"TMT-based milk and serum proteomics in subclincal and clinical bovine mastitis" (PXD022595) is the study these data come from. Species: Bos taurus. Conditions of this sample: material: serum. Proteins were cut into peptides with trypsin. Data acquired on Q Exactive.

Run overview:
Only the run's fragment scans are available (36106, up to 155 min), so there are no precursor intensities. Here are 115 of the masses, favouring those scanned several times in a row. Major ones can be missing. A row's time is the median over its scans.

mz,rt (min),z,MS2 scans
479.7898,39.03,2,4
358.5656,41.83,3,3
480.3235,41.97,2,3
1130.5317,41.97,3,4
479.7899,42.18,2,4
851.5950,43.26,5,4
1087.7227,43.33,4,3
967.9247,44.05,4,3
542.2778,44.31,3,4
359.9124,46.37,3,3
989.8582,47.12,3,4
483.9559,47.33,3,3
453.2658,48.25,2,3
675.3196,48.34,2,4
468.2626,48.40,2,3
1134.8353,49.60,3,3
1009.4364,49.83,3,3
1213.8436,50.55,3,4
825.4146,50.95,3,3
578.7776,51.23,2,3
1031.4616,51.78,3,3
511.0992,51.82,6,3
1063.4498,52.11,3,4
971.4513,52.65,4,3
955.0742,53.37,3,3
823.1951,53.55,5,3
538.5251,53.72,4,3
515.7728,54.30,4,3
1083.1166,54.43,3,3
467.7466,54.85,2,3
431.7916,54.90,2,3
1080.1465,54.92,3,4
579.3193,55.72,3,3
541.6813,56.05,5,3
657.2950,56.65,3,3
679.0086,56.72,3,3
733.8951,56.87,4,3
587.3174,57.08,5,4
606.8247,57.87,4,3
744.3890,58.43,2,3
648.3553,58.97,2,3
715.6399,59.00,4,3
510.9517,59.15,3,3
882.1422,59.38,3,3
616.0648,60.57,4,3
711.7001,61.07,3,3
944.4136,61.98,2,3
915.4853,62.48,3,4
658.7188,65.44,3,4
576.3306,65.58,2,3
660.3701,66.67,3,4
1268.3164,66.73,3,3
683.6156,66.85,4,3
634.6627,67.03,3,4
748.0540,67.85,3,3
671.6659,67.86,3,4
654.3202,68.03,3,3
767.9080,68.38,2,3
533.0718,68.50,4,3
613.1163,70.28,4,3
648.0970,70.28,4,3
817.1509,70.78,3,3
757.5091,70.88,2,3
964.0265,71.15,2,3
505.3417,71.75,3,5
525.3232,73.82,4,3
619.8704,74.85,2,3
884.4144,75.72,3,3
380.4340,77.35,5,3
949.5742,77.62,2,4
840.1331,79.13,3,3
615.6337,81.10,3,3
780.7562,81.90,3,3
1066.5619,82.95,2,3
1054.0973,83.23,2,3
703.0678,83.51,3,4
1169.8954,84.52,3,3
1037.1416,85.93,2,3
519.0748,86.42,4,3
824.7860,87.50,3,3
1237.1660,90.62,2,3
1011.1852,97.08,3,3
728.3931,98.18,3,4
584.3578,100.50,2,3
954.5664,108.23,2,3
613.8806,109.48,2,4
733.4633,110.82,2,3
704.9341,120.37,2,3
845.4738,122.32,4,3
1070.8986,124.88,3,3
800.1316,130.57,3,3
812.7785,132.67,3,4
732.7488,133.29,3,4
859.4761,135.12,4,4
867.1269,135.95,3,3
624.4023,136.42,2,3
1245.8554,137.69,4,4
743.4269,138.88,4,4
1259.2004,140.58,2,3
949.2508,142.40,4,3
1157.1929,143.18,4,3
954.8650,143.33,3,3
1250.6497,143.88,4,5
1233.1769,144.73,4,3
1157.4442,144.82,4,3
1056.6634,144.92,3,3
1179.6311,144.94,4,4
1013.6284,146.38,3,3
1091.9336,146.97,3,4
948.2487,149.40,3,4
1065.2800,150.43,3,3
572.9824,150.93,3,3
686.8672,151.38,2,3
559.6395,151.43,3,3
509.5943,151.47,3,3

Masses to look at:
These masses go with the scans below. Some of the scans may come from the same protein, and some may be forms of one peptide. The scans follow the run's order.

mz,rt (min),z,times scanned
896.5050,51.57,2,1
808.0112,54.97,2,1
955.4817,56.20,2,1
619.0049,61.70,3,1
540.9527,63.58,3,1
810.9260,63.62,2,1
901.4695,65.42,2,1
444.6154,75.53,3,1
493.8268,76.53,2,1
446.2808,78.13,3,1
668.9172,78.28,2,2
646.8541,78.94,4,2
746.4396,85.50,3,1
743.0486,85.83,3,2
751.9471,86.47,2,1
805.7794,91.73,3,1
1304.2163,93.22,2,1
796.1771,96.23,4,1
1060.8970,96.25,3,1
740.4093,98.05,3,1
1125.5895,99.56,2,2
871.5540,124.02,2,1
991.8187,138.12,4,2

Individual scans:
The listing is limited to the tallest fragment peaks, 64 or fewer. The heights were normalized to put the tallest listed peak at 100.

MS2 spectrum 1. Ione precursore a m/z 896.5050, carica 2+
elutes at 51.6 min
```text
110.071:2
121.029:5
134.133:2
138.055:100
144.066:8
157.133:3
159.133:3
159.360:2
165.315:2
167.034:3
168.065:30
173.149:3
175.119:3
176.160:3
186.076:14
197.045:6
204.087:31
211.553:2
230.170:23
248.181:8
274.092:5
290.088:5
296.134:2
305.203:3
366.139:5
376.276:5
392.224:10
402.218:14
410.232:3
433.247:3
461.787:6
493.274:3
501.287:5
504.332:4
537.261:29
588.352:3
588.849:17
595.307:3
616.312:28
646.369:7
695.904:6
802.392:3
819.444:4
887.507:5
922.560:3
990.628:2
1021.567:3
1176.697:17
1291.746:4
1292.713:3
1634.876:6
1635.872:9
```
Matched peaks: 616.31 = b4, 230.17 = cleaved tag, 588.85 = y6 2+, 1176.70 = y6, 402.22 = b2, 646.37 = y7 2+, 695.90 = y8 2+, 376.28 = y1, 887.51 = parent-H2O 2+, 501.29 = b3, 504.33 = y2, 1291.75 = y7, 802.39 = b6, 990.63 = y4
Top candidate: [+229.1629]-GDVN[+0.9840]GEK[+229.1629]EQK[+229.1629]
Confidence: 99%
Other possibilities: n/a
Source protein: Glutathione peroxidase 3 (GPX3, P37141)

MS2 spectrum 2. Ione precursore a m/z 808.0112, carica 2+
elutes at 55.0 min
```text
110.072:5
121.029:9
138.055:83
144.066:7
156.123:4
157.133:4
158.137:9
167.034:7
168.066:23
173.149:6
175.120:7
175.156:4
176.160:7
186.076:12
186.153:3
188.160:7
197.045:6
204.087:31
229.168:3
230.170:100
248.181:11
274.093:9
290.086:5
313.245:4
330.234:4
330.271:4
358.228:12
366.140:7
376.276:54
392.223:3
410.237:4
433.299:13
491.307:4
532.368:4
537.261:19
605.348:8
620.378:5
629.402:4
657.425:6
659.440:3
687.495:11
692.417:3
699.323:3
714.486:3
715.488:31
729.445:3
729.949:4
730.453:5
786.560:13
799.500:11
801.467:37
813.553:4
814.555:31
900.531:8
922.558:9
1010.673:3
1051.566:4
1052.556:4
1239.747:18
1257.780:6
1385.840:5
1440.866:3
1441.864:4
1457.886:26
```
Matched peaks: 230.17 = cleaved tag, 376.28 = y1, 801.47 = y5, 715.49 = b2, 814.56 = b3, 1239.75 = b7, 786.56 = a3, 358.23 = b1, 687.50 = a2, 799.50 = parent-NH3 2+, 900.53 = y6, 605.35 = y3, 1257.78 = y7, 620.38 = b7 2+, 491.31 = y2, 330.23 = a1, 629.40 = y7 2+, 410.24 = VPVN internal, 1010.67 = b5
Top candidate: [+229.1629]-QK[+229.1629]VPVNDK[+229.1629]
Confidence: 99%
Other possibilities: n/a
Source protein: Haptoglobin (HP, Q2TBU0)

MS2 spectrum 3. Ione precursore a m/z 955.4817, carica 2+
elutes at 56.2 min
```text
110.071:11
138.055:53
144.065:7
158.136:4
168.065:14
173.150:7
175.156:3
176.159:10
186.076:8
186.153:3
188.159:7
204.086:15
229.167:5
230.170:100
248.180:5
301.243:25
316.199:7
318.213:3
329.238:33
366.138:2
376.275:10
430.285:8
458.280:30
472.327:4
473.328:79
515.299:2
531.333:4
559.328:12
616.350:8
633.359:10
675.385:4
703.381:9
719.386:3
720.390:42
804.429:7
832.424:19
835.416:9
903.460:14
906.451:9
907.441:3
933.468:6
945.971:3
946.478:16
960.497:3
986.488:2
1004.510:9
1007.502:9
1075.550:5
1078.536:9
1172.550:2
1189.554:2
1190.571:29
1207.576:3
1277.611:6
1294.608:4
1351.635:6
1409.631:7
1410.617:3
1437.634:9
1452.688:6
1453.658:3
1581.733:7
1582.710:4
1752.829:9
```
Matched peaks: 230.17 = cleaved tag, 473.33 = y2, 720.39 = y4, 329.24 = b1, 458.28 = b2, 1190.57 = b10, 301.24 = a1, 832.42 = b6, 946.48 = parent-H2O 2+, 903.46 = b7, 559.33 = b3, 376.28 = y1, 633.36 = y3, 703.38 = b5, 906.45 = y6, 1078.54 = y8, 835.42 = y5, 1004.51 = b8, 1437.63 = b12, 1007.50 = y7, 430.29 = a2, 616.35 = b4, 1409.63 = a12, 804.43 = a6, 1581.73 = y13, 1452.69 = y12, 1277.61 = b11, 1351.64 = y11, 1075.55 = b9, 531.33 = a3, 1294.61 = y10, 675.39 = a5, 1207.58 = y9
Top candidate: [+229.1629]-VETGSEATADSC[+57.0215]PK[+229.1629]
Confidence: 99%
Other possibilities: n/a
Source protein: Haptoglobin (HP, Q2TBU0)

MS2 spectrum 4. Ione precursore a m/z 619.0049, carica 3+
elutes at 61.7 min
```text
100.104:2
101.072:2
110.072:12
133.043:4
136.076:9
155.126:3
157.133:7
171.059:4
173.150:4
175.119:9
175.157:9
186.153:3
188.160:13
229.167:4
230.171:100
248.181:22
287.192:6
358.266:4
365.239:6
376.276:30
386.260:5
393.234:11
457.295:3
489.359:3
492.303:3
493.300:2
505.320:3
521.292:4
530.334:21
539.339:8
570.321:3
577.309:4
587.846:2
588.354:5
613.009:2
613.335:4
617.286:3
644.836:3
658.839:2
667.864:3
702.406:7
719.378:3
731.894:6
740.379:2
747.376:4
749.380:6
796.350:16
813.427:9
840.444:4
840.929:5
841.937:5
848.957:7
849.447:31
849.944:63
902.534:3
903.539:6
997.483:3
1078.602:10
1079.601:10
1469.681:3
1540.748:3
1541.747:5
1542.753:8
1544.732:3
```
Matched peaks: 230.17 = cleaved tag, 376.28 = y1, 530.33 = y4 2+, 796.35 = b4, 393.23 = b1, 136.08 = imm. Y, 539.34 = y2, 702.41 = y3, 365.24 = a1, 731.89 = y7 2+, 133.04 = imm. C(cam), 577.31 = b5 2+, 521.29 = b2, 613.34 = parent-NH3 3+, 358.27 = y1-H2O, 667.86 = y6 2+, 101.07 = imm. Q, 658.84 = b6 2+, 740.38 = b7 2+, 493.30 = a2, 587.85 = y5 2+, 613.01 = parent-H2O 3+
Top candidate: [+229.1629]-YQC[+57.0215]DK[+229.1629]YYK[+229.1629]
Confidence: 99%
Other possibilities: n/a
Source protein: Haptoglobin (HP, Q2TBU0)

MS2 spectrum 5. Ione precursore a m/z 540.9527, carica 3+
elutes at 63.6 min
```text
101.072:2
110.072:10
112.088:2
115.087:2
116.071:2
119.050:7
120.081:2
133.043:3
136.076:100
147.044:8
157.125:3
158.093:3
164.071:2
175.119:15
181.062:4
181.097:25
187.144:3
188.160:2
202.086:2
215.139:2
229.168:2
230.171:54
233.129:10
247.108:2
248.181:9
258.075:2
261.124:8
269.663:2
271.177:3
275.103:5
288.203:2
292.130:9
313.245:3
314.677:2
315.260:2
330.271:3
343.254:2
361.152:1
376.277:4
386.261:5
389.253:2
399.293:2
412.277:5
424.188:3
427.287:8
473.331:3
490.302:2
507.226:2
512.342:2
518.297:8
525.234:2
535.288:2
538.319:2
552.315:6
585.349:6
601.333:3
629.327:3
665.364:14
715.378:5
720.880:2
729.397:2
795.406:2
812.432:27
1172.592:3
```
Matched peaks: 136.08 = imm. Y, 230.17 = cleaved tag, 812.43 = y6, 175.12 = y1, 665.36 = y8 2+, 233.13 = PY-CO internal, 292.13 = b2, 261.12 = PY internal, 518.30 = C[+57.0215]K[+229.1629] internal, 585.35 = y7 2+, 552.32 = y4, 715.38 = y5, 275.10 = b2-NH3, 158.09 = y1-NH3, 133.04 = imm. C(cam), 424.19 = PYY internal, 187.14 = TL-CO internal, 271.18 = y2-NH3, 720.88 = y9-NH3 2+, 490.30 = C[+57.0215]K[+229.1629]-CO internal, 729.40 = y9 2+, 288.20 = y2, 112.09 = imm. R-NH3, 389.25 = y3, 795.41 = y6-NH3, 101.07 = imm. Q, 215.14 = TL internal, 525.23 = PYYT internal, 535.29 = y4-NH3
Top candidate: YQC[+57.0215]K[+229.1629]PYYTLR
Confidence: 99%
Other possibilities: n/a
Source protein: Haptoglobin (HP, Q2TBU0)

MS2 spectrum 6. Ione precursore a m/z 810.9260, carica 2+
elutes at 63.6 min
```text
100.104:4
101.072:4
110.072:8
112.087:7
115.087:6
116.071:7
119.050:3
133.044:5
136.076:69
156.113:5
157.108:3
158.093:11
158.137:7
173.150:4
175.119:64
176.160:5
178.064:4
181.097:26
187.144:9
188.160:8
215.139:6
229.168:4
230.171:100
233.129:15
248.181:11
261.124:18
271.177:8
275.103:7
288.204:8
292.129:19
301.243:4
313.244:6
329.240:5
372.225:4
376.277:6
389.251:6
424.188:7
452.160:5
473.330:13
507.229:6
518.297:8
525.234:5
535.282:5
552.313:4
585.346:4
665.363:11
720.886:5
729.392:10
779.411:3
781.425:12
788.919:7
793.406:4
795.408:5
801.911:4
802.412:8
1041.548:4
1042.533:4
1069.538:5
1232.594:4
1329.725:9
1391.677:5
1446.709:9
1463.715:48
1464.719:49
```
Same neutral mass as scan 5, in a different charge state and at about the same time. The peaks in common include scan 5's b2, y1, y2, y3, y4, y7 2+, y8 2+ and y9 2+.
Matched peaks: 230.17 = cleaved tag, 136.08 = imm. Y, 175.12 = y1, 292.13 = b2, 665.36 = y8 2+, 158.09 = y1-NH3, 729.39 = y9 2+, 1329.73 = y8, 271.18 = y2-NH3, 802.41 = parent-NH3 2+, 288.20 = y2, 112.09 = imm. R-NH3, 424.19 = PYY internal, 275.10 = b2-NH3, 389.25 = y3, 535.28 = y4-NH3, 795.41 = y6-NH3, 452.16 = b3, 1069.54 = b6, 720.89 = y9-NH3 2+, 525.23 = PYYT internal, 133.04 = imm. C(cam), 801.91 = parent-H2O 2+, 372.23 = y3-NH3, 1232.59 = b7, 552.31 = y4, 585.35 = y7 2+, 101.07 = imm. Q, 157.11 = y1-H2O
Top candidate: YQC[+57.0215]K[+229.1629]PYYTLR
Confidence: 99%
Other possibilities: n/a
Source protein: Haptoglobin (HP, Q2TBU0)

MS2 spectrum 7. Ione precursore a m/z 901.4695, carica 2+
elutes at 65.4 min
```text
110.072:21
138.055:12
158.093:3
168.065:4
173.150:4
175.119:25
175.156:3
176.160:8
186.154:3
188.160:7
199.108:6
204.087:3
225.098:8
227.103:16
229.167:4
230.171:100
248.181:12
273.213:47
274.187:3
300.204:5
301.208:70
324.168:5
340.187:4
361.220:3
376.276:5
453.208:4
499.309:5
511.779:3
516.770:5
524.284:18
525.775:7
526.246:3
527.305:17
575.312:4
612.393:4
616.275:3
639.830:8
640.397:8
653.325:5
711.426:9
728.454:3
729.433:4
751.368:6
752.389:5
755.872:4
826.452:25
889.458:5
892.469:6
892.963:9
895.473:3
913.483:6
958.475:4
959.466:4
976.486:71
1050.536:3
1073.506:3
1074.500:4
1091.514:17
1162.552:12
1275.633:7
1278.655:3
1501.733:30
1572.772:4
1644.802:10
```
Matched peaks: 230.17 = cleaved tag, 976.49 = y8, 301.21 = b1, 273.21 = a1, 1501.73 = y13, 826.45 = b6, 175.12 = y1, 110.07 = imm. H, 524.28 = y4, 1091.51 = y9, 527.31 = b3, 227.10 = PE internal, 1162.55 = y10, 892.96 = parent-NH3 2+, 711.43 = b5, 639.83 = b10 2+, 225.10 = SH internal, 525.78 = b8 2+, 1275.63 = y11, 892.47 = parent-H2O 2+, 199.11 = PE-CO internal, 751.37 = y13 2+, 913.48 = b7, 653.33 = y5, 499.31 = a3, 752.39 = y6, 889.46 = y7, 324.17 = SHV internal, 516.77 = b8-H2O 2+, 453.21 = SHVE internal, 340.19 = PEI internal, 575.31 = b9 2+, 959.47 = y8-NH3, 1074.50 = y9-H2O isotope, 958.48 = y8-H2O, 755.87 = b12-H2O 2+, 274.19 = y2, 361.22 = y3, 158.09 = y1-NH3, 1050.54 = b8, 895.47 = b7-H2O, 1073.51 = y9-H2O, 1278.66 = b10
Top candidate: [+229.1629]-APEIAN[+0.9840]SHVEYSVR
Confidence: 99%
Other possibilities: n/a
Source protein: Haptoglobin (HP, Q2TBU0)

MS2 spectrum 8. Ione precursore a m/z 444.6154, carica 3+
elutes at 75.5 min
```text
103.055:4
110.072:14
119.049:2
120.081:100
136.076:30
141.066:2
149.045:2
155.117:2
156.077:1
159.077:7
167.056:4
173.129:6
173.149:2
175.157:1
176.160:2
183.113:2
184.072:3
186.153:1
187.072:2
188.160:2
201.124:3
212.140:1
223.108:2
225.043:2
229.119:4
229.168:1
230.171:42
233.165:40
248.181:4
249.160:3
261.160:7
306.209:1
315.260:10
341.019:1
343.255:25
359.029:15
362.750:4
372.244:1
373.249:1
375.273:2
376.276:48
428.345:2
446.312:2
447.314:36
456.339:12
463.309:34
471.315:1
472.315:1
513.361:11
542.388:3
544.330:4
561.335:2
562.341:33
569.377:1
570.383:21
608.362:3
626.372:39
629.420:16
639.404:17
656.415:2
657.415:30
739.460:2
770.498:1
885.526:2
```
Matched peaks: 376.28 = y1, 230.17 = cleaved tag, 447.31 = y2, 562.34 = y3, 657.42 = b5, 343.26 = b1, 570.38 = b4, 639.40 = b5-H2O, 629.42 = a5, 456.34 = b2, 513.36 = b3, 315.26 = a1, 544.33 = y3-H2O, 542.39 = a4, 885.53 = b7, 428.35 = a2, 770.50 = b6
Top candidate: [+229.1629]-IIGGSLDAK[+229.1629]
Confidence: 99%
Other possibilities: n/a
Source protein: Haptoglobin (HP, Q2TBU0)

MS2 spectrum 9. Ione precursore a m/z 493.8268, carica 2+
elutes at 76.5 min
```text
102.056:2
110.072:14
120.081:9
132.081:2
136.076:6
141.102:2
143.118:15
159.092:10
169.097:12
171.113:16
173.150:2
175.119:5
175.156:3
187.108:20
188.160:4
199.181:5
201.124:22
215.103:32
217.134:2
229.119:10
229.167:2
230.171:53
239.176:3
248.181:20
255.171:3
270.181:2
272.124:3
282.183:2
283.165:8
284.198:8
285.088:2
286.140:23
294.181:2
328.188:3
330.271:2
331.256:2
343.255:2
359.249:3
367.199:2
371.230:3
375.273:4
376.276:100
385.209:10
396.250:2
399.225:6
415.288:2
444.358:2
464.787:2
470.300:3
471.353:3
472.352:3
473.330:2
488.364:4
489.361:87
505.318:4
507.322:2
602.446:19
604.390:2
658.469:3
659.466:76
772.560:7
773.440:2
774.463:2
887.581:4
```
Matched peaks: 376.28 = y1, 489.36 = y2, 659.47 = y4, 230.17 = cleaved tag, 215.10 = b2, 286.14 = DIG internal, 201.12 = DI-CO internal, 187.11 = a2, 602.45 = y3, 171.11 = IG internal, 143.12 = IG-CO internal, 229.12 = DI internal, 385.21 = b4, 284.20 = IGL internal, 399.23 = DIGL internal, 887.58 = y6, 328.19 = b3, 471.35 = y2-H2O, 359.25 = y1-NH3, 367.20 = b4-H2O
Top candidate: VDIGLIK[+229.1629]
Confidence: 99%
Other possibilities: n/a
Source protein: Haptoglobin (HP, Q2TBU0)

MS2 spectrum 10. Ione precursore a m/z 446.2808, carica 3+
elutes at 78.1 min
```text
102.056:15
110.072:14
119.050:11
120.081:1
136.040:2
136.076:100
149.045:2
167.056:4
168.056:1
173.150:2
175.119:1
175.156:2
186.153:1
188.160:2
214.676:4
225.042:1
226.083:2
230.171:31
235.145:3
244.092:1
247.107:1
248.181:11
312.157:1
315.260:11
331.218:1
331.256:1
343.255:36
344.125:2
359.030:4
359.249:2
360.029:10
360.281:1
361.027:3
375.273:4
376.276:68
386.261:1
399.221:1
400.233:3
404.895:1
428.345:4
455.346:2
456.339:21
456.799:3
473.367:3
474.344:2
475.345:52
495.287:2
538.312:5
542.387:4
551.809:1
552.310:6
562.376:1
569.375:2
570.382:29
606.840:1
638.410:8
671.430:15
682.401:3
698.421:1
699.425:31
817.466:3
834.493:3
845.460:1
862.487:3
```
Matched peaks: 136.08 = imm. Y, 376.28 = y1, 475.35 = y2, 343.26 = b1, 699.43 = b4, 230.17 = cleaved tag, 570.38 = b3, 456.34 = b2, 102.06 = imm. E, 671.43 = a4, 315.26 = a1, 638.41 = y3, 428.35 = a2, 542.39 = a3, 862.49 = b5, 834.49 = a5, 682.40 = b4-NH3, 359.25 = y1-NH3, 226.08 = NE-H2O internal, 244.09 = NE internal, 845.46 = b5-NH3
Top candidate: [+229.1629]-LINEYVK[+229.1629]
Confidence: 99%
Other possibilities: n/a
Source protein: Serpin A3-7 (SERPINA3-7, A2I7N3)

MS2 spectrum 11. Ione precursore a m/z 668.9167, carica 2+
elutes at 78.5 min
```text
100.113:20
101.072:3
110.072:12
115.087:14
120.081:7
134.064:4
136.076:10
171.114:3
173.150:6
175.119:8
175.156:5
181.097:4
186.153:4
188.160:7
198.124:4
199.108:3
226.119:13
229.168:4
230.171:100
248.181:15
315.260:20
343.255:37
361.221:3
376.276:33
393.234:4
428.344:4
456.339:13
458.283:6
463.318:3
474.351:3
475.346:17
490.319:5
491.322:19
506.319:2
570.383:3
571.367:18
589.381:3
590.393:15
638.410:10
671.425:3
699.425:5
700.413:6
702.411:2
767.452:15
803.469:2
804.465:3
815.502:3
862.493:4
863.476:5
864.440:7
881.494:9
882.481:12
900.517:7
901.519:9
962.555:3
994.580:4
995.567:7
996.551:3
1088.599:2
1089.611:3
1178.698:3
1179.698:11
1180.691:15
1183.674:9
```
The same neutral mass as scan 10, in a different charge state and at about the same time. Recurring here: scan 10's b1, b2, b3, b4, b5, y1, y2 and y3.
Matched peaks: 230.17 = cleaved tag, 343.26 = b1, 376.28 = y1, 315.26 = a1, 475.35 = y2, 767.45 = y4, 456.34 = b2, 136.08 = imm. Y, 638.41 = y3, 881.49 = y5, 699.43 = b4, 994.58 = y6, 862.49 = b5, 428.34 = a2, 570.38 = b3
Top candidate: [+229.1629]-LINEYVK[+229.1629]
Confidence: 99%
Other possibilities: n/a
Source protein: Serpin A3-7 (SERPINA3-7, A2I7N3)

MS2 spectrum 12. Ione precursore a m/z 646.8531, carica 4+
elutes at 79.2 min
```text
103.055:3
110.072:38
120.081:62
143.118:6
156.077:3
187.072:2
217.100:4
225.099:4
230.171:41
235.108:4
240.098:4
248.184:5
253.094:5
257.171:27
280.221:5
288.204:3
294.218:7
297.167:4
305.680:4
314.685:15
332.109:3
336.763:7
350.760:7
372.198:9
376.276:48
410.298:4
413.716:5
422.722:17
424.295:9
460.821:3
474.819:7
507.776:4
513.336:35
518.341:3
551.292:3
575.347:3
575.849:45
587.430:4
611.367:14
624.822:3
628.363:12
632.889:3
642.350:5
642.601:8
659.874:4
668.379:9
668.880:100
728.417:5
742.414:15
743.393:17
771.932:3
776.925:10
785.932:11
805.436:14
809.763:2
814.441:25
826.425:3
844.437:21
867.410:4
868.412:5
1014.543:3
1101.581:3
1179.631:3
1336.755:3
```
Matched peaks: 668.88 = b8 2+, 120.08 = imm. F, 376.28 = y1, 575.85 = b6 2+, 230.17 = cleaved tag, 110.07 = imm. H, 513.34 = y2, 257.17 = y2 2+, 814.44 = b11 2+, 844.44 = y5, 422.72 = y5 2+, 743.39 = y4, 742.41 = b9 2+, 314.69 = y3 2+, 611.37 = b7 2+, 805.44 = b11-H2O 2+, 628.36 = y3, 785.93 = b10 2+, 776.93 = b10-H2O 2+, 372.20 = y4 2+, 424.30 = b3 2+, 642.60 = parent-NH3 4+, 474.82 = b4 2+, 294.22 = b1 2+, 350.76 = b2 2+, 642.35 = parent-H2O 4+, 413.72 = y5-H2O 2+, 253.09 = DH internal, 587.43 = b1, 305.68 = y3-H2O 2+, 217.10 = FS-H2O internal, 659.87 = b8-H2O 2+, 235.11 = FS internal, 507.78 = y7 2+, 225.10 = DH-CO internal, 1336.76 = b8, 1014.54 = y7, 826.43 = y5-H2O, 551.29 = y8 2+, 1101.58 = y8, 332.11 = TDD internal, 624.82 = y9 2+, 187.07 = DA internal
Top candidate: [+229.1629]-K[+229.1629]IFTSDADFSGITDDHK[+229.1629]
Confidence: 99%
Other possibilities: n/a
Source protein: a variant or close relative of Serpin A3-7 (SERPINA3-7, A2I7N3)

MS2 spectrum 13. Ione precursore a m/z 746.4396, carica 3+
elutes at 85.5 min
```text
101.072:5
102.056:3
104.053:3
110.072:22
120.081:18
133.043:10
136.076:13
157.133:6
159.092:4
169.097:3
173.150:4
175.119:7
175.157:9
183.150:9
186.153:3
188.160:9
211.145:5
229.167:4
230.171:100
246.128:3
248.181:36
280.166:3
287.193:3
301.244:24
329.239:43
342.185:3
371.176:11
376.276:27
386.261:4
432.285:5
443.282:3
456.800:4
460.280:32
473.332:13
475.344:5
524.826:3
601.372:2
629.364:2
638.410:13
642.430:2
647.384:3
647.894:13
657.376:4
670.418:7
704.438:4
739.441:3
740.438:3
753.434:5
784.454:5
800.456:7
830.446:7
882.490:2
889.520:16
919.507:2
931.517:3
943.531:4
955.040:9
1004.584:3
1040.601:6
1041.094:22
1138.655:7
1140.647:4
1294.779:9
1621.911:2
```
Matched peaks: 230.17 = cleaved tag, 329.24 = b1, 460.28 = b2, 376.28 = y1, 301.24 = a1, 889.52 = y11 2+, 638.41 = y3, 136.08 = imm. Y, 647.89 = y7 2+, 371.18 = PIC[+57.0215] internal, 133.04 = imm. C(cam), 1294.78 = y7, 955.04 = y12 2+, 183.15 = PI-CO internal, 830.45 = b5, 800.46 = b10 2+, 670.42 = b4, 784.45 = y9 2+, 753.43 = y4, 475.34 = y2, 432.29 = a2, 211.15 = PI internal, 943.53 = b6, 657.38 = PSK[+229.1629]D internal, 704.44 = y8 2+, 104.05 = imm. M, 342.19 = MPI internal, 740.44 = parent-H2O 3+, 931.52 = b12 2+, 919.51 = PSK[+229.1629]DYV internal
Top candidate: [+229.1629]-VMPIC[+57.0215]LPSK[+229.1629]DYVK[+229.1629]
Confidence: 99%
Other possibilities: n/a
Source protein: Haptoglobin (HP, Q2TBU0)

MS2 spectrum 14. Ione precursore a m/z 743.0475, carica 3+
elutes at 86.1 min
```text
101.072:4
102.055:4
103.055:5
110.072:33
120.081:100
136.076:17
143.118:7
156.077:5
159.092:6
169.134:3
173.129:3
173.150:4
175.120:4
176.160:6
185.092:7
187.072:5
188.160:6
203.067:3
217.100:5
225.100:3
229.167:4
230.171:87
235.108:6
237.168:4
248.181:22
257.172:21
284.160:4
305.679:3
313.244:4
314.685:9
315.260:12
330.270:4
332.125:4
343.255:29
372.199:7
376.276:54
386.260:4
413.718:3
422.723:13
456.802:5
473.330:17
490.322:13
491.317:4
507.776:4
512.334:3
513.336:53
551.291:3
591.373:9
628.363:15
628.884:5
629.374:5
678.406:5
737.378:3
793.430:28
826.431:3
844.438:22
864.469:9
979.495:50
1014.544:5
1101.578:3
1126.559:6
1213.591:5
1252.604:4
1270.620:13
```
Relative to scan 12, this peptide measures about 357.26 Da lighter. The peaks in common include that scan's y3 2+, y4 2+, y5, y5 2+, y7, y7 2+, y8 and y8 2+. Shifted by that mass: scan 12's b8 to 979.50 (b7 here).
Matched peaks: 120.08 = imm. F, 230.17 = cleaved tag, 376.28 = y1, 513.34 = y2, 979.50 = b7, 110.07 = imm. H, 343.26 = b1, 793.43 = b5, 844.44 = y5, 257.17 = y2 2+, 628.36 = y3, 1270.62 = b10, 490.32 = b2, 422.72 = y5 2+, 315.26 = a1, 591.37 = b3, 864.47 = b6, 314.69 = y3 2+, 372.20 = y4 2+, 1126.56 = b8, 235.11 = FS internal, 1014.54 = y7, 678.41 = b4, 187.07 = DA internal, 1213.59 = b9, 217.10 = FS-H2O internal, 1252.60 = b10-H2O, 507.78 = y7 2+, 413.72 = y5-H2O 2+, 737.38 = parent-NH3 3+, 551.29 = y8 2+, 1101.58 = y8, 826.43 = y5-H2O, 305.68 = y3-H2O 2+, 203.07 = SD internal
Top candidate: [+229.1629]-IFTSDADFSGITDDHK[+229.1629]
Confidence: 99%
Other possibilities: n/a
Source protein: a variant or close relative of Serpin A3-7 (SERPINA3-7, A2I7N3)

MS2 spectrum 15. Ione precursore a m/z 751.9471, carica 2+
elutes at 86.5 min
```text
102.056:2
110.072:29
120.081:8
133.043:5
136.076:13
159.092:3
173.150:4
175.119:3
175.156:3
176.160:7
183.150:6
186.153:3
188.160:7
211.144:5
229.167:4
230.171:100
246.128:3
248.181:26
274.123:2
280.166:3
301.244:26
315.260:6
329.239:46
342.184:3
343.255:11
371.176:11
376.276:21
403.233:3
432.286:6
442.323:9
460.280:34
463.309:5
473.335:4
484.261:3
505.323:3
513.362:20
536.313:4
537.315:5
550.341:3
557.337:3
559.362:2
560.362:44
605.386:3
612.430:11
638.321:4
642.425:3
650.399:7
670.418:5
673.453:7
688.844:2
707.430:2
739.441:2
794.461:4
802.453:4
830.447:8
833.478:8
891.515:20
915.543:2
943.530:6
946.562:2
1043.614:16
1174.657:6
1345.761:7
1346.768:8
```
Against scan 13, this peptide measures about 734.42 Da lighter. Recurring here: scan 13's b1, b2, b4, b5, b6 and y1. Moved by the same mass: that scan's y7 to 560.36 (y3 here).
Matched peaks: 230.17 = cleaved tag, 329.24 = b1, 560.36 = y3, 460.28 = b2, 301.24 = a1, 376.28 = y1, 1043.61 = y7, 371.18 = PIC[+57.0215] internal, 830.45 = b5, 833.48 = y5, 673.45 = y4, 1174.66 = y8, 432.29 = a2, 943.53 = b6, 463.31 = y2, 670.42 = b4, 133.04 = imm. C(cam), 802.45 = a5, 342.18 = MPI internal, 642.43 = a4, 484.26 = PIC[+57.0215]L internal, 557.34 = b3, 915.54 = a6, 946.56 = y6
Top candidate: [+229.1629]-VMPIC[+57.0215]LPSK[+229.1629]
Confidence: 99%
Other possibilities: n/a
Source protein: Haptoglobin (HP, Q2TBU0)

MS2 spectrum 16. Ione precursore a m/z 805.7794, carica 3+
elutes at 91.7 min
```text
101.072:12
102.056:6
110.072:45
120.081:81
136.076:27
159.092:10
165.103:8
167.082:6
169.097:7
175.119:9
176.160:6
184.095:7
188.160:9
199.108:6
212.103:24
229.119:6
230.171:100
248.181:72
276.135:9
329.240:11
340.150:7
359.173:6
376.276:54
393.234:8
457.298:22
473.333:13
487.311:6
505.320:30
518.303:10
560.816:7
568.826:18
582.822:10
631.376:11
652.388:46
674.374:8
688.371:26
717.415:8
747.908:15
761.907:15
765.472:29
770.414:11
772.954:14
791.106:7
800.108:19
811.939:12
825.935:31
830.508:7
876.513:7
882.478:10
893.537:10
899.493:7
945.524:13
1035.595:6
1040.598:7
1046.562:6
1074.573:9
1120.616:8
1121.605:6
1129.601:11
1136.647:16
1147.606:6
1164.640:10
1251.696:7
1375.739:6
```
Matched peaks: 230.17 = cleaved tag, 120.08 = imm. F, 376.28 = y1, 652.39 = y3, 825.94 = b13 2+, 505.32 = y2, 765.47 = y4, 136.08 = imm. Y, 688.37 = b11 2+, 212.10 = PN internal, 800.11 = parent-NH3 3+, 568.83 = y7-H2O 2+, 1136.65 = a9, 761.91 = b12 2+, 101.07 = imm. Q, 770.41 = y11-NH3 2+, 631.38 = b3-NH3, 882.48 = b14 2+, 1164.64 = b9, 893.54 = y5, 582.82 = b9 2+, 276.14 = FQ internal, 393.23 = b1, 1251.70 = y8, 899.49 = b7-NH3, 876.51 = y5-NH3, 1040.60 = y6, 1147.61 = b9-NH3, 359.17 = PNF internal, 1375.74 = b11, 102.06 = imm. E, 1046.56 = b8-NH3, 487.31 = y2-H2O, 199.11 = TP internal
Top candidate: [+229.1629]-YVRPGGGFTPNFQLFEK[+229.1629]
Confidence: 99%
Other possibilities: n/a
Source protein: Glutathione peroxidase 3 (GPX3, P37141)

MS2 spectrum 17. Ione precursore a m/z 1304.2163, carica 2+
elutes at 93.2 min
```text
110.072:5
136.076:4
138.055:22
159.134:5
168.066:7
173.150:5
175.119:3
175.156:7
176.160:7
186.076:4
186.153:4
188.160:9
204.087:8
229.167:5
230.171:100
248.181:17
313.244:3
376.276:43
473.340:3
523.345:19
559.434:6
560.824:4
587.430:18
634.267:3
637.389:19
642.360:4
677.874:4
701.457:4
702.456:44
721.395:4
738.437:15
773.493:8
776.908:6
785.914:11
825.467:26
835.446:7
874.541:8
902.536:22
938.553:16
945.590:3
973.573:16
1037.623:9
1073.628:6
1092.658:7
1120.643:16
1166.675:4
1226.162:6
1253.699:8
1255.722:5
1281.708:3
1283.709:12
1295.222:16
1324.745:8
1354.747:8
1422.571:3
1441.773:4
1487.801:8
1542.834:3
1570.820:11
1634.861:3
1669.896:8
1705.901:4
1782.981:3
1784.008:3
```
Matched peaks: 230.17 = cleaved tag, 702.46 = b2, 376.28 = y1, 825.47 = y5, 902.54 = b4, 637.39 = y3, 523.35 = y2, 587.43 = b1, 1120.64 = b6, 938.55 = y6, 1295.22 = parent-H2O 2+, 973.57 = b5, 738.44 = y4, 1283.71 = b7, 1570.82 = b10, 785.91 = b10 2+, 1037.62 = y7, 1354.75 = b8, 1324.75 = y10, 773.49 = b3, 1487.80 = y11, 1253.70 = y9, 874.54 = a4, 1669.90 = b11, 835.45 = b11 2+, 559.43 = a1, 776.91 = b10-H2O 2+, 1705.90 = y13, 1166.68 = y8, 721.40 = b9 2+, 1441.77 = b9, 677.87 = b8 2+, 136.08 = imm. Y, 1542.83 = a10, 1634.86 = y12, 1782.98 = b12
Top candidate: [+229.1629]-K[+229.1629]DAEAFYASEVLSTNFK[+229.1629]
Confidence: 99%
Other possibilities: n/a
Source protein: Serpin A3-7 (SERPINA3-7, A2I7N3)

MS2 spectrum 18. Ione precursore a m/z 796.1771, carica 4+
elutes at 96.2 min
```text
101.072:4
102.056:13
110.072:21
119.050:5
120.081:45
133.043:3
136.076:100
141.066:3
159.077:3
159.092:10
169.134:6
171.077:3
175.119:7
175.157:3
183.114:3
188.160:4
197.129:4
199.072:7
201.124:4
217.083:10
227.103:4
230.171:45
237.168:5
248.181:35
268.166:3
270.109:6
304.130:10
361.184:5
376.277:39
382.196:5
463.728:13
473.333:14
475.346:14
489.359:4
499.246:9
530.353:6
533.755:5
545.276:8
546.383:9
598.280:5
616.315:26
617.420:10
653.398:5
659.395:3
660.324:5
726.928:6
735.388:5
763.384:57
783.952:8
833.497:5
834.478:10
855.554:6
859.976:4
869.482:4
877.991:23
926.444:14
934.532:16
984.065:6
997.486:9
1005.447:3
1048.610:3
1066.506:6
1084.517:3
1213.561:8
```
Matched peaks: 136.08 = imm. Y, 763.38 = b5, 120.08 = imm. F, 230.17 = cleaved tag, 376.28 = y1, 616.32 = b4, 877.99 = y12 2+, 934.53 = y13 2+, 926.44 = b6, 475.35 = y2, 102.06 = imm. E, 834.48 = y11 2+, 617.42 = y4, 217.08 = SE internal, 546.38 = y3, 997.49 = b7, 1213.56 = b9, 545.28 = b3, 783.95 = y10 2+, 199.07 = SE-H2O internal, 1066.51 = b8-H2O, 726.93 = y9 2+, 984.07 = y14 2+, 833.50 = y6, 735.39 = a5, 653.40 = y8 2+, 201.12 = LS internal, 869.48 = y12-NH3 2+, 141.07 = AS-H2O internal, 159.08 = AS internal, 183.11 = LS-H2O internal, 1084.52 = b8
Top candidate: [+229.1629]-DAEAFYASEVLSTNFK[+229.1629]DSEAAVK[+229.1629] isolated at M+2
Confidence: 99%
Other possibilities: n/a
Source protein: Serpin A3-7 (SERPINA3-7, A2I7N3)

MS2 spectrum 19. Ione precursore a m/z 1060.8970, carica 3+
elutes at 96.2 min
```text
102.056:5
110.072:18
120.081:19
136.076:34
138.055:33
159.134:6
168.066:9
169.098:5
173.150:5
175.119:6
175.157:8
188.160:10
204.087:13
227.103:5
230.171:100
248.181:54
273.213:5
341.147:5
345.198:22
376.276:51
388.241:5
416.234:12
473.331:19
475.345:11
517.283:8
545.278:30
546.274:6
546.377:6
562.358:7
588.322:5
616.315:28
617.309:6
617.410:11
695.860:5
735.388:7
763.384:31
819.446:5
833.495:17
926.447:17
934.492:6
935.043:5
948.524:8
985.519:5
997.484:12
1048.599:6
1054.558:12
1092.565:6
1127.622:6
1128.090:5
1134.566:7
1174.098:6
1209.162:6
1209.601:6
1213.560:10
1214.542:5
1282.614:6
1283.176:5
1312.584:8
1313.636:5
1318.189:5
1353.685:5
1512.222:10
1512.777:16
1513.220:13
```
Matched peaks: 230.17 = cleaved tag, 376.28 = y1, 136.08 = imm. Y, 763.38 = b5, 545.28 = b3, 616.32 = b4, 345.20 = b1, 120.08 = imm. F, 833.50 = y6, 926.45 = b6, 416.23 = b2, 1054.56 = parent-H2O 3+, 997.48 = b7, 475.35 = y2, 1213.56 = b9, 948.52 = y7, 517.28 = a3, 735.39 = a5, 546.38 = y3, 1174.10 = b17 2+, 1127.62 = y17 2+, 1209.16 = y18 2+, 388.24 = a2, 588.32 = a4, 102.06 = imm. E
Top candidate: [+229.1629]-DAEAFYASEVLSTNFK[+229.1629]DSEAAVK[+229.1629] isolated at M+1
Confidence: 99%
Other possibilities: n/a
Source protein: Serpin A3-7 (SERPINA3-7, A2I7N3)

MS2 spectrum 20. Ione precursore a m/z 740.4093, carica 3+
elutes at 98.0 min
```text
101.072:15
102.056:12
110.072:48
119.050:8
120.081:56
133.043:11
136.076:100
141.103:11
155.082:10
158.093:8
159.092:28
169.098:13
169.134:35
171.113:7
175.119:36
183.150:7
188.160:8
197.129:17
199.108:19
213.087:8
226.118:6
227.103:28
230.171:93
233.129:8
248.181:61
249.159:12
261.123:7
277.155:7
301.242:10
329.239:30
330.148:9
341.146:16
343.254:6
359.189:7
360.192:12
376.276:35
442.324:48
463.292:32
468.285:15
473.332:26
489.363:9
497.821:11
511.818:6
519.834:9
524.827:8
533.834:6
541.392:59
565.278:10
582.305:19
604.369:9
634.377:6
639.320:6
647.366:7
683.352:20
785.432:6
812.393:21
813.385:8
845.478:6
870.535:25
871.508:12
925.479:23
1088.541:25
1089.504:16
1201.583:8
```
Matched peaks: 136.08 = imm. Y, 230.17 = cleaved tag, 541.39 = b3, 120.08 = imm. F, 442.32 = b2, 175.12 = y1, 329.24 = b1, 1088.54 = y8, 925.48 = y7, 812.39 = y6, 683.35 = y5, 582.31 = y4, 102.06 = imm. E, 301.24 = a1, 565.28 = y4-NH3, 158.09 = y1-NH3
Top candidate: [+229.1629]-VIVPMM[+15.9949]TLYLETPYFR isolated at M+1
Confidence: 45%
Other possibilities: [+229.1629]-VIVPM[+15.9949]MTLYLETPYFR isolated at M+1 (confidence 40%)
The peaks do not settle the modification site.
Source protein: Serpin A3-7 (SERPINA3-7, A2I7N3)

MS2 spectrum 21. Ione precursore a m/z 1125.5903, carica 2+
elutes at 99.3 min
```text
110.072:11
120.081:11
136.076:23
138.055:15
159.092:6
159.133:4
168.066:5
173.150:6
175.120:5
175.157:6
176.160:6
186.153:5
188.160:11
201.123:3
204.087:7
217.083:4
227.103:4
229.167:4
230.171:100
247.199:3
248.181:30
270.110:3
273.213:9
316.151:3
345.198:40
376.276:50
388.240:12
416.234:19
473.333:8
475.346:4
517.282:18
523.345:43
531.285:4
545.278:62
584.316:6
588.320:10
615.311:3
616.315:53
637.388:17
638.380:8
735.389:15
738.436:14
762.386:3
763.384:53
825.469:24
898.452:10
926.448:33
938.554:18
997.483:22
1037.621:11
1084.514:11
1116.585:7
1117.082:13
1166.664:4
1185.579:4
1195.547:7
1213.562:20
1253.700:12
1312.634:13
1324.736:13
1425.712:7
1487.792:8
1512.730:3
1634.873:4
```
Relative to scan 17, the neutral mass is about 357.25 Da lighter. Shared peaks include scan 17's y5, y6, y7, y8, y9, y10, y11 and y12. Moved by the same mass: that scan's b2 to 345.20 (b1 here), b3 to 416.23 (b2 here), b4 to 545.28 (b3 here), b5 to 616.32 (b4 here), b6 to 763.38 (b5 here).
Matched peaks: 230.17 = cleaved tag, 545.28 = b3, 616.32 = b4, 763.38 = b5, 376.28 = y1, 523.35 = y2, 345.20 = b1, 926.45 = b6, 825.47 = y5, 136.08 = imm. Y, 997.48 = b7, 1213.56 = b9, 416.23 = b2, 938.55 = y6, 517.28 = a3, 637.39 = y3, 735.39 = a5, 738.44 = y4, 1312.63 = b10, 1324.74 = y10, 1117.08 = parent-NH3 2+, 388.24 = a2, 1253.70 = y9, 120.08 = imm. F, 1084.51 = b8, 1037.62 = y7, 588.32 = a4, 898.45 = a6, 1487.79 = y11, 1116.59 = parent-H2O 2+, 1195.55 = b9-H2O, 1425.71 = b11, 1634.87 = y12, 1166.66 = y8, 217.08 = SE internal, 316.15 = SEV internal, 201.12 = LS internal
Top candidate: [+229.1629]-DAEAFYASEVLSTNFK[+229.1629]
Confidence: 99%
Other possibilities: n/a
Source protein: Serpin A3-7 (SERPINA3-7, A2I7N3)

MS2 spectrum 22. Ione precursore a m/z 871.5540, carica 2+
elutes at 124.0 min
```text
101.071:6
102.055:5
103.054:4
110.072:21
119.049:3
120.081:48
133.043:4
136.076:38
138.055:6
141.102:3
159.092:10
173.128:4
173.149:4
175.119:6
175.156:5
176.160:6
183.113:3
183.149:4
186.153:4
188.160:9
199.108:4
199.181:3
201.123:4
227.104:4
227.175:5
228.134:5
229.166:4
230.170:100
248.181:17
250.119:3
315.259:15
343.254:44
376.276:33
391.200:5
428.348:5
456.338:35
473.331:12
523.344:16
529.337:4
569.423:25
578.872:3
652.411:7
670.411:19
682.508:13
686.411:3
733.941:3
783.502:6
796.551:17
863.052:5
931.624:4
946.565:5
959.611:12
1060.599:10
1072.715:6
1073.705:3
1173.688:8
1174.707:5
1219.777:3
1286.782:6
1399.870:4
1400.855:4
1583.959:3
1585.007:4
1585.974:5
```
Matched peaks: 230.17 = cleaved tag, 120.08 = imm. F, 343.25 = b1, 136.08 = imm. Y, 456.34 = b2, 376.28 = y1, 569.42 = b3, 670.41 = y3, 796.55 = b5, 523.34 = y2, 315.26 = a1, 682.51 = b4, 959.61 = b6, 1060.60 = y6, 1173.69 = y7, 1286.78 = y8, 783.50 = y4, 391.20 = LNY internal, 946.57 = y5, 228.13 = LN internal, 227.18 = IL internal, 428.35 = a2, 863.05 = parent-NH3 2+, 1399.87 = y9, 931.62 = a6, 199.18 = IL-CO internal, 1219.78 = b8
Top candidate: [+229.1629]-LILLNYIFFK[+229.1629]
Confidence: 99%
Other possibilities: n/a
Source protein: Serpin A3-7 (SERPINA3-7, A2I7N3)

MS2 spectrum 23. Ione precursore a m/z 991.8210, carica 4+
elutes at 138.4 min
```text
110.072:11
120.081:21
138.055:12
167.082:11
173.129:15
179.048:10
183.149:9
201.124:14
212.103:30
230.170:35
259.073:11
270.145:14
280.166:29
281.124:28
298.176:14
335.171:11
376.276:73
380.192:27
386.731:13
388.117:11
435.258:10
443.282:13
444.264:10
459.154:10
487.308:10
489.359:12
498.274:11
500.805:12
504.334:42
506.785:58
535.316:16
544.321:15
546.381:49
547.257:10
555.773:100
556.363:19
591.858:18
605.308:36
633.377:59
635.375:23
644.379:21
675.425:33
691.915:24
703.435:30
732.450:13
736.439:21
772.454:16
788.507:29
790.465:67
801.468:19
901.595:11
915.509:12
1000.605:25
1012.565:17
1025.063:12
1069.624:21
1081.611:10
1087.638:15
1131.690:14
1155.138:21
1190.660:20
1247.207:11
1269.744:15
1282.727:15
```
Matched peaks: 376.28 = y1, 790.47 = b5, 546.38 = y3, 230.17 = cleaved tag, 675.43 = y4, 703.44 = b4, 280.17 = SPL-H2O internal, 788.51 = y5, 1000.61 = b7, 1155.14 = y19 2+, 1069.62 = b8-H2O, 120.08 = imm. F, 1190.66 = y20 2+, 556.36 = b3, 772.45 = b5-H2O, 1282.73 = y22 2+, 1269.74 = b10-H2O, 1087.64 = b8, 1131.69 = y8, 298.18 = SPL internal, 443.28 = b2, 489.36 = y2, 1025.06 = y17 2+, 901.60 = y6, 110.07 = imm. H, 1247.21 = y21 2+, 1081.61 = y18 2+
Top candidate: [+229.1629]-NVIFSPLSISIALAFLSLGAHDHTVTEILEGLK[+229.1629]
Confidence: 99%
Other possibilities: n/a
Source protein: Serpin A3-7 (SERPINA3-7, A2I7N3)

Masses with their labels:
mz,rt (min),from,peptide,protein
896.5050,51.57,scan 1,[+229.1629]-GDVN[+0.9840]GEK[+229.1629]EQK[+229.1629],GPX3
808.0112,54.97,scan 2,[+229.1629]-QK[+229.1629]VPVNDK[+229.1629],HP
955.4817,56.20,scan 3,[+229.1629]-VETGSEATADSC[+57.0215]PK[+229.1629],HP
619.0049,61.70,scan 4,[+229.1629]-YQC[+57.0215]DK[+229.1629]YYK[+229.1629],HP
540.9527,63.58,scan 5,YQC[+57.0215]K[+229.1629]PYYTLR,HP
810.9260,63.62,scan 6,YQC[+57.0215]K[+229.1629]PYYTLR,HP
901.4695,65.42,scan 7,[+229.1629]-APEIAN[+0.9840]SHVEYSVR,HP
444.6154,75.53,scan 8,[+229.1629]-IIGGSLDAK[+229.1629],HP
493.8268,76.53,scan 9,VDIGLIK[+229.1629],HP
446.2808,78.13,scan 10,[+229.1629]-LINEYVK[+229.1629],SERPINA3-7
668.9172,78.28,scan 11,[+229.1629]-LINEYVK[+229.1629],SERPINA3-7
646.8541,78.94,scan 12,[+229.1629]-K[+229.1629]IFTSDADFSGITDDHK[+229.1629],a variant or close relative of SERPINA3-7
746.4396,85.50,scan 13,[+229.1629]-VMPIC[+57.0215]LPSK[+229.1629]DYVK[+229.1629],HP
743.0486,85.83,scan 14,[+229.1629]-IFTSDADFSGITDDHK[+229.1629],a variant or close relative of SERPINA3-7
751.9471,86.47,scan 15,[+229.1629]-VMPIC[+57.0215]LPSK[+229.1629],HP
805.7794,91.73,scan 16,[+229.1629]-YVRPGGGFTPNFQLFEK[+229.1629],GPX3
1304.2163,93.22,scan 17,[+229.1629]-K[+229.1629]DAEAFYASEVLSTNFK[+229.1629],SERPINA3-7
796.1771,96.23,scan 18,[+229.1629]-DAEAFYASEVLSTNFK[+229.1629]DSEAAVK[+229.1629] isolated at M+2,SERPINA3-7
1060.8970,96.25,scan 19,[+229.1629]-DAEAFYASEVLSTNFK[+229.1629]DSEAAVK[+229.1629] isolated at M+1,SERPINA3-7
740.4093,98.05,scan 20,[+229.1629]-VIVPMM[+15.9949]TLYLETPYFR isolated at M+1 (site uncertain),SERPINA3-7
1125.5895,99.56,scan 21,[+229.1629]-DAEAFYASEVLSTNFK[+229.1629],SERPINA3-7
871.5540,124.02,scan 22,[+229.1629]-LILLNYIFFK[+229.1629],SERPINA3-7
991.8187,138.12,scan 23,[+229.1629]-NVIFSPLSISIALAFLSLGAHDHTVTEILEGLK[+229.1629],SERPINA3-7

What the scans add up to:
- Scans 1 and 16: 2 peptides of Glutathione peroxidase 3 (GPX3, P37141). These scans cover residues 121-147 of its 226 residues.
- Scans 2, 3, 4, 5, 6, 7, 8, 9, 13 and 15: 9 peptides of Haptoglobin (HP, Q2TBU0). These scans cover residues 19-54, 104-113, 157-165, 240-246 and 249-269 of its 401 residues.
- Scans 10, 11, 12, 14, 17, 18, 19, 20, 21, 22 and 23: 9 peptides of Serpin A3-7 (SERPINA3-7, A2I7N3) or of its close relatives.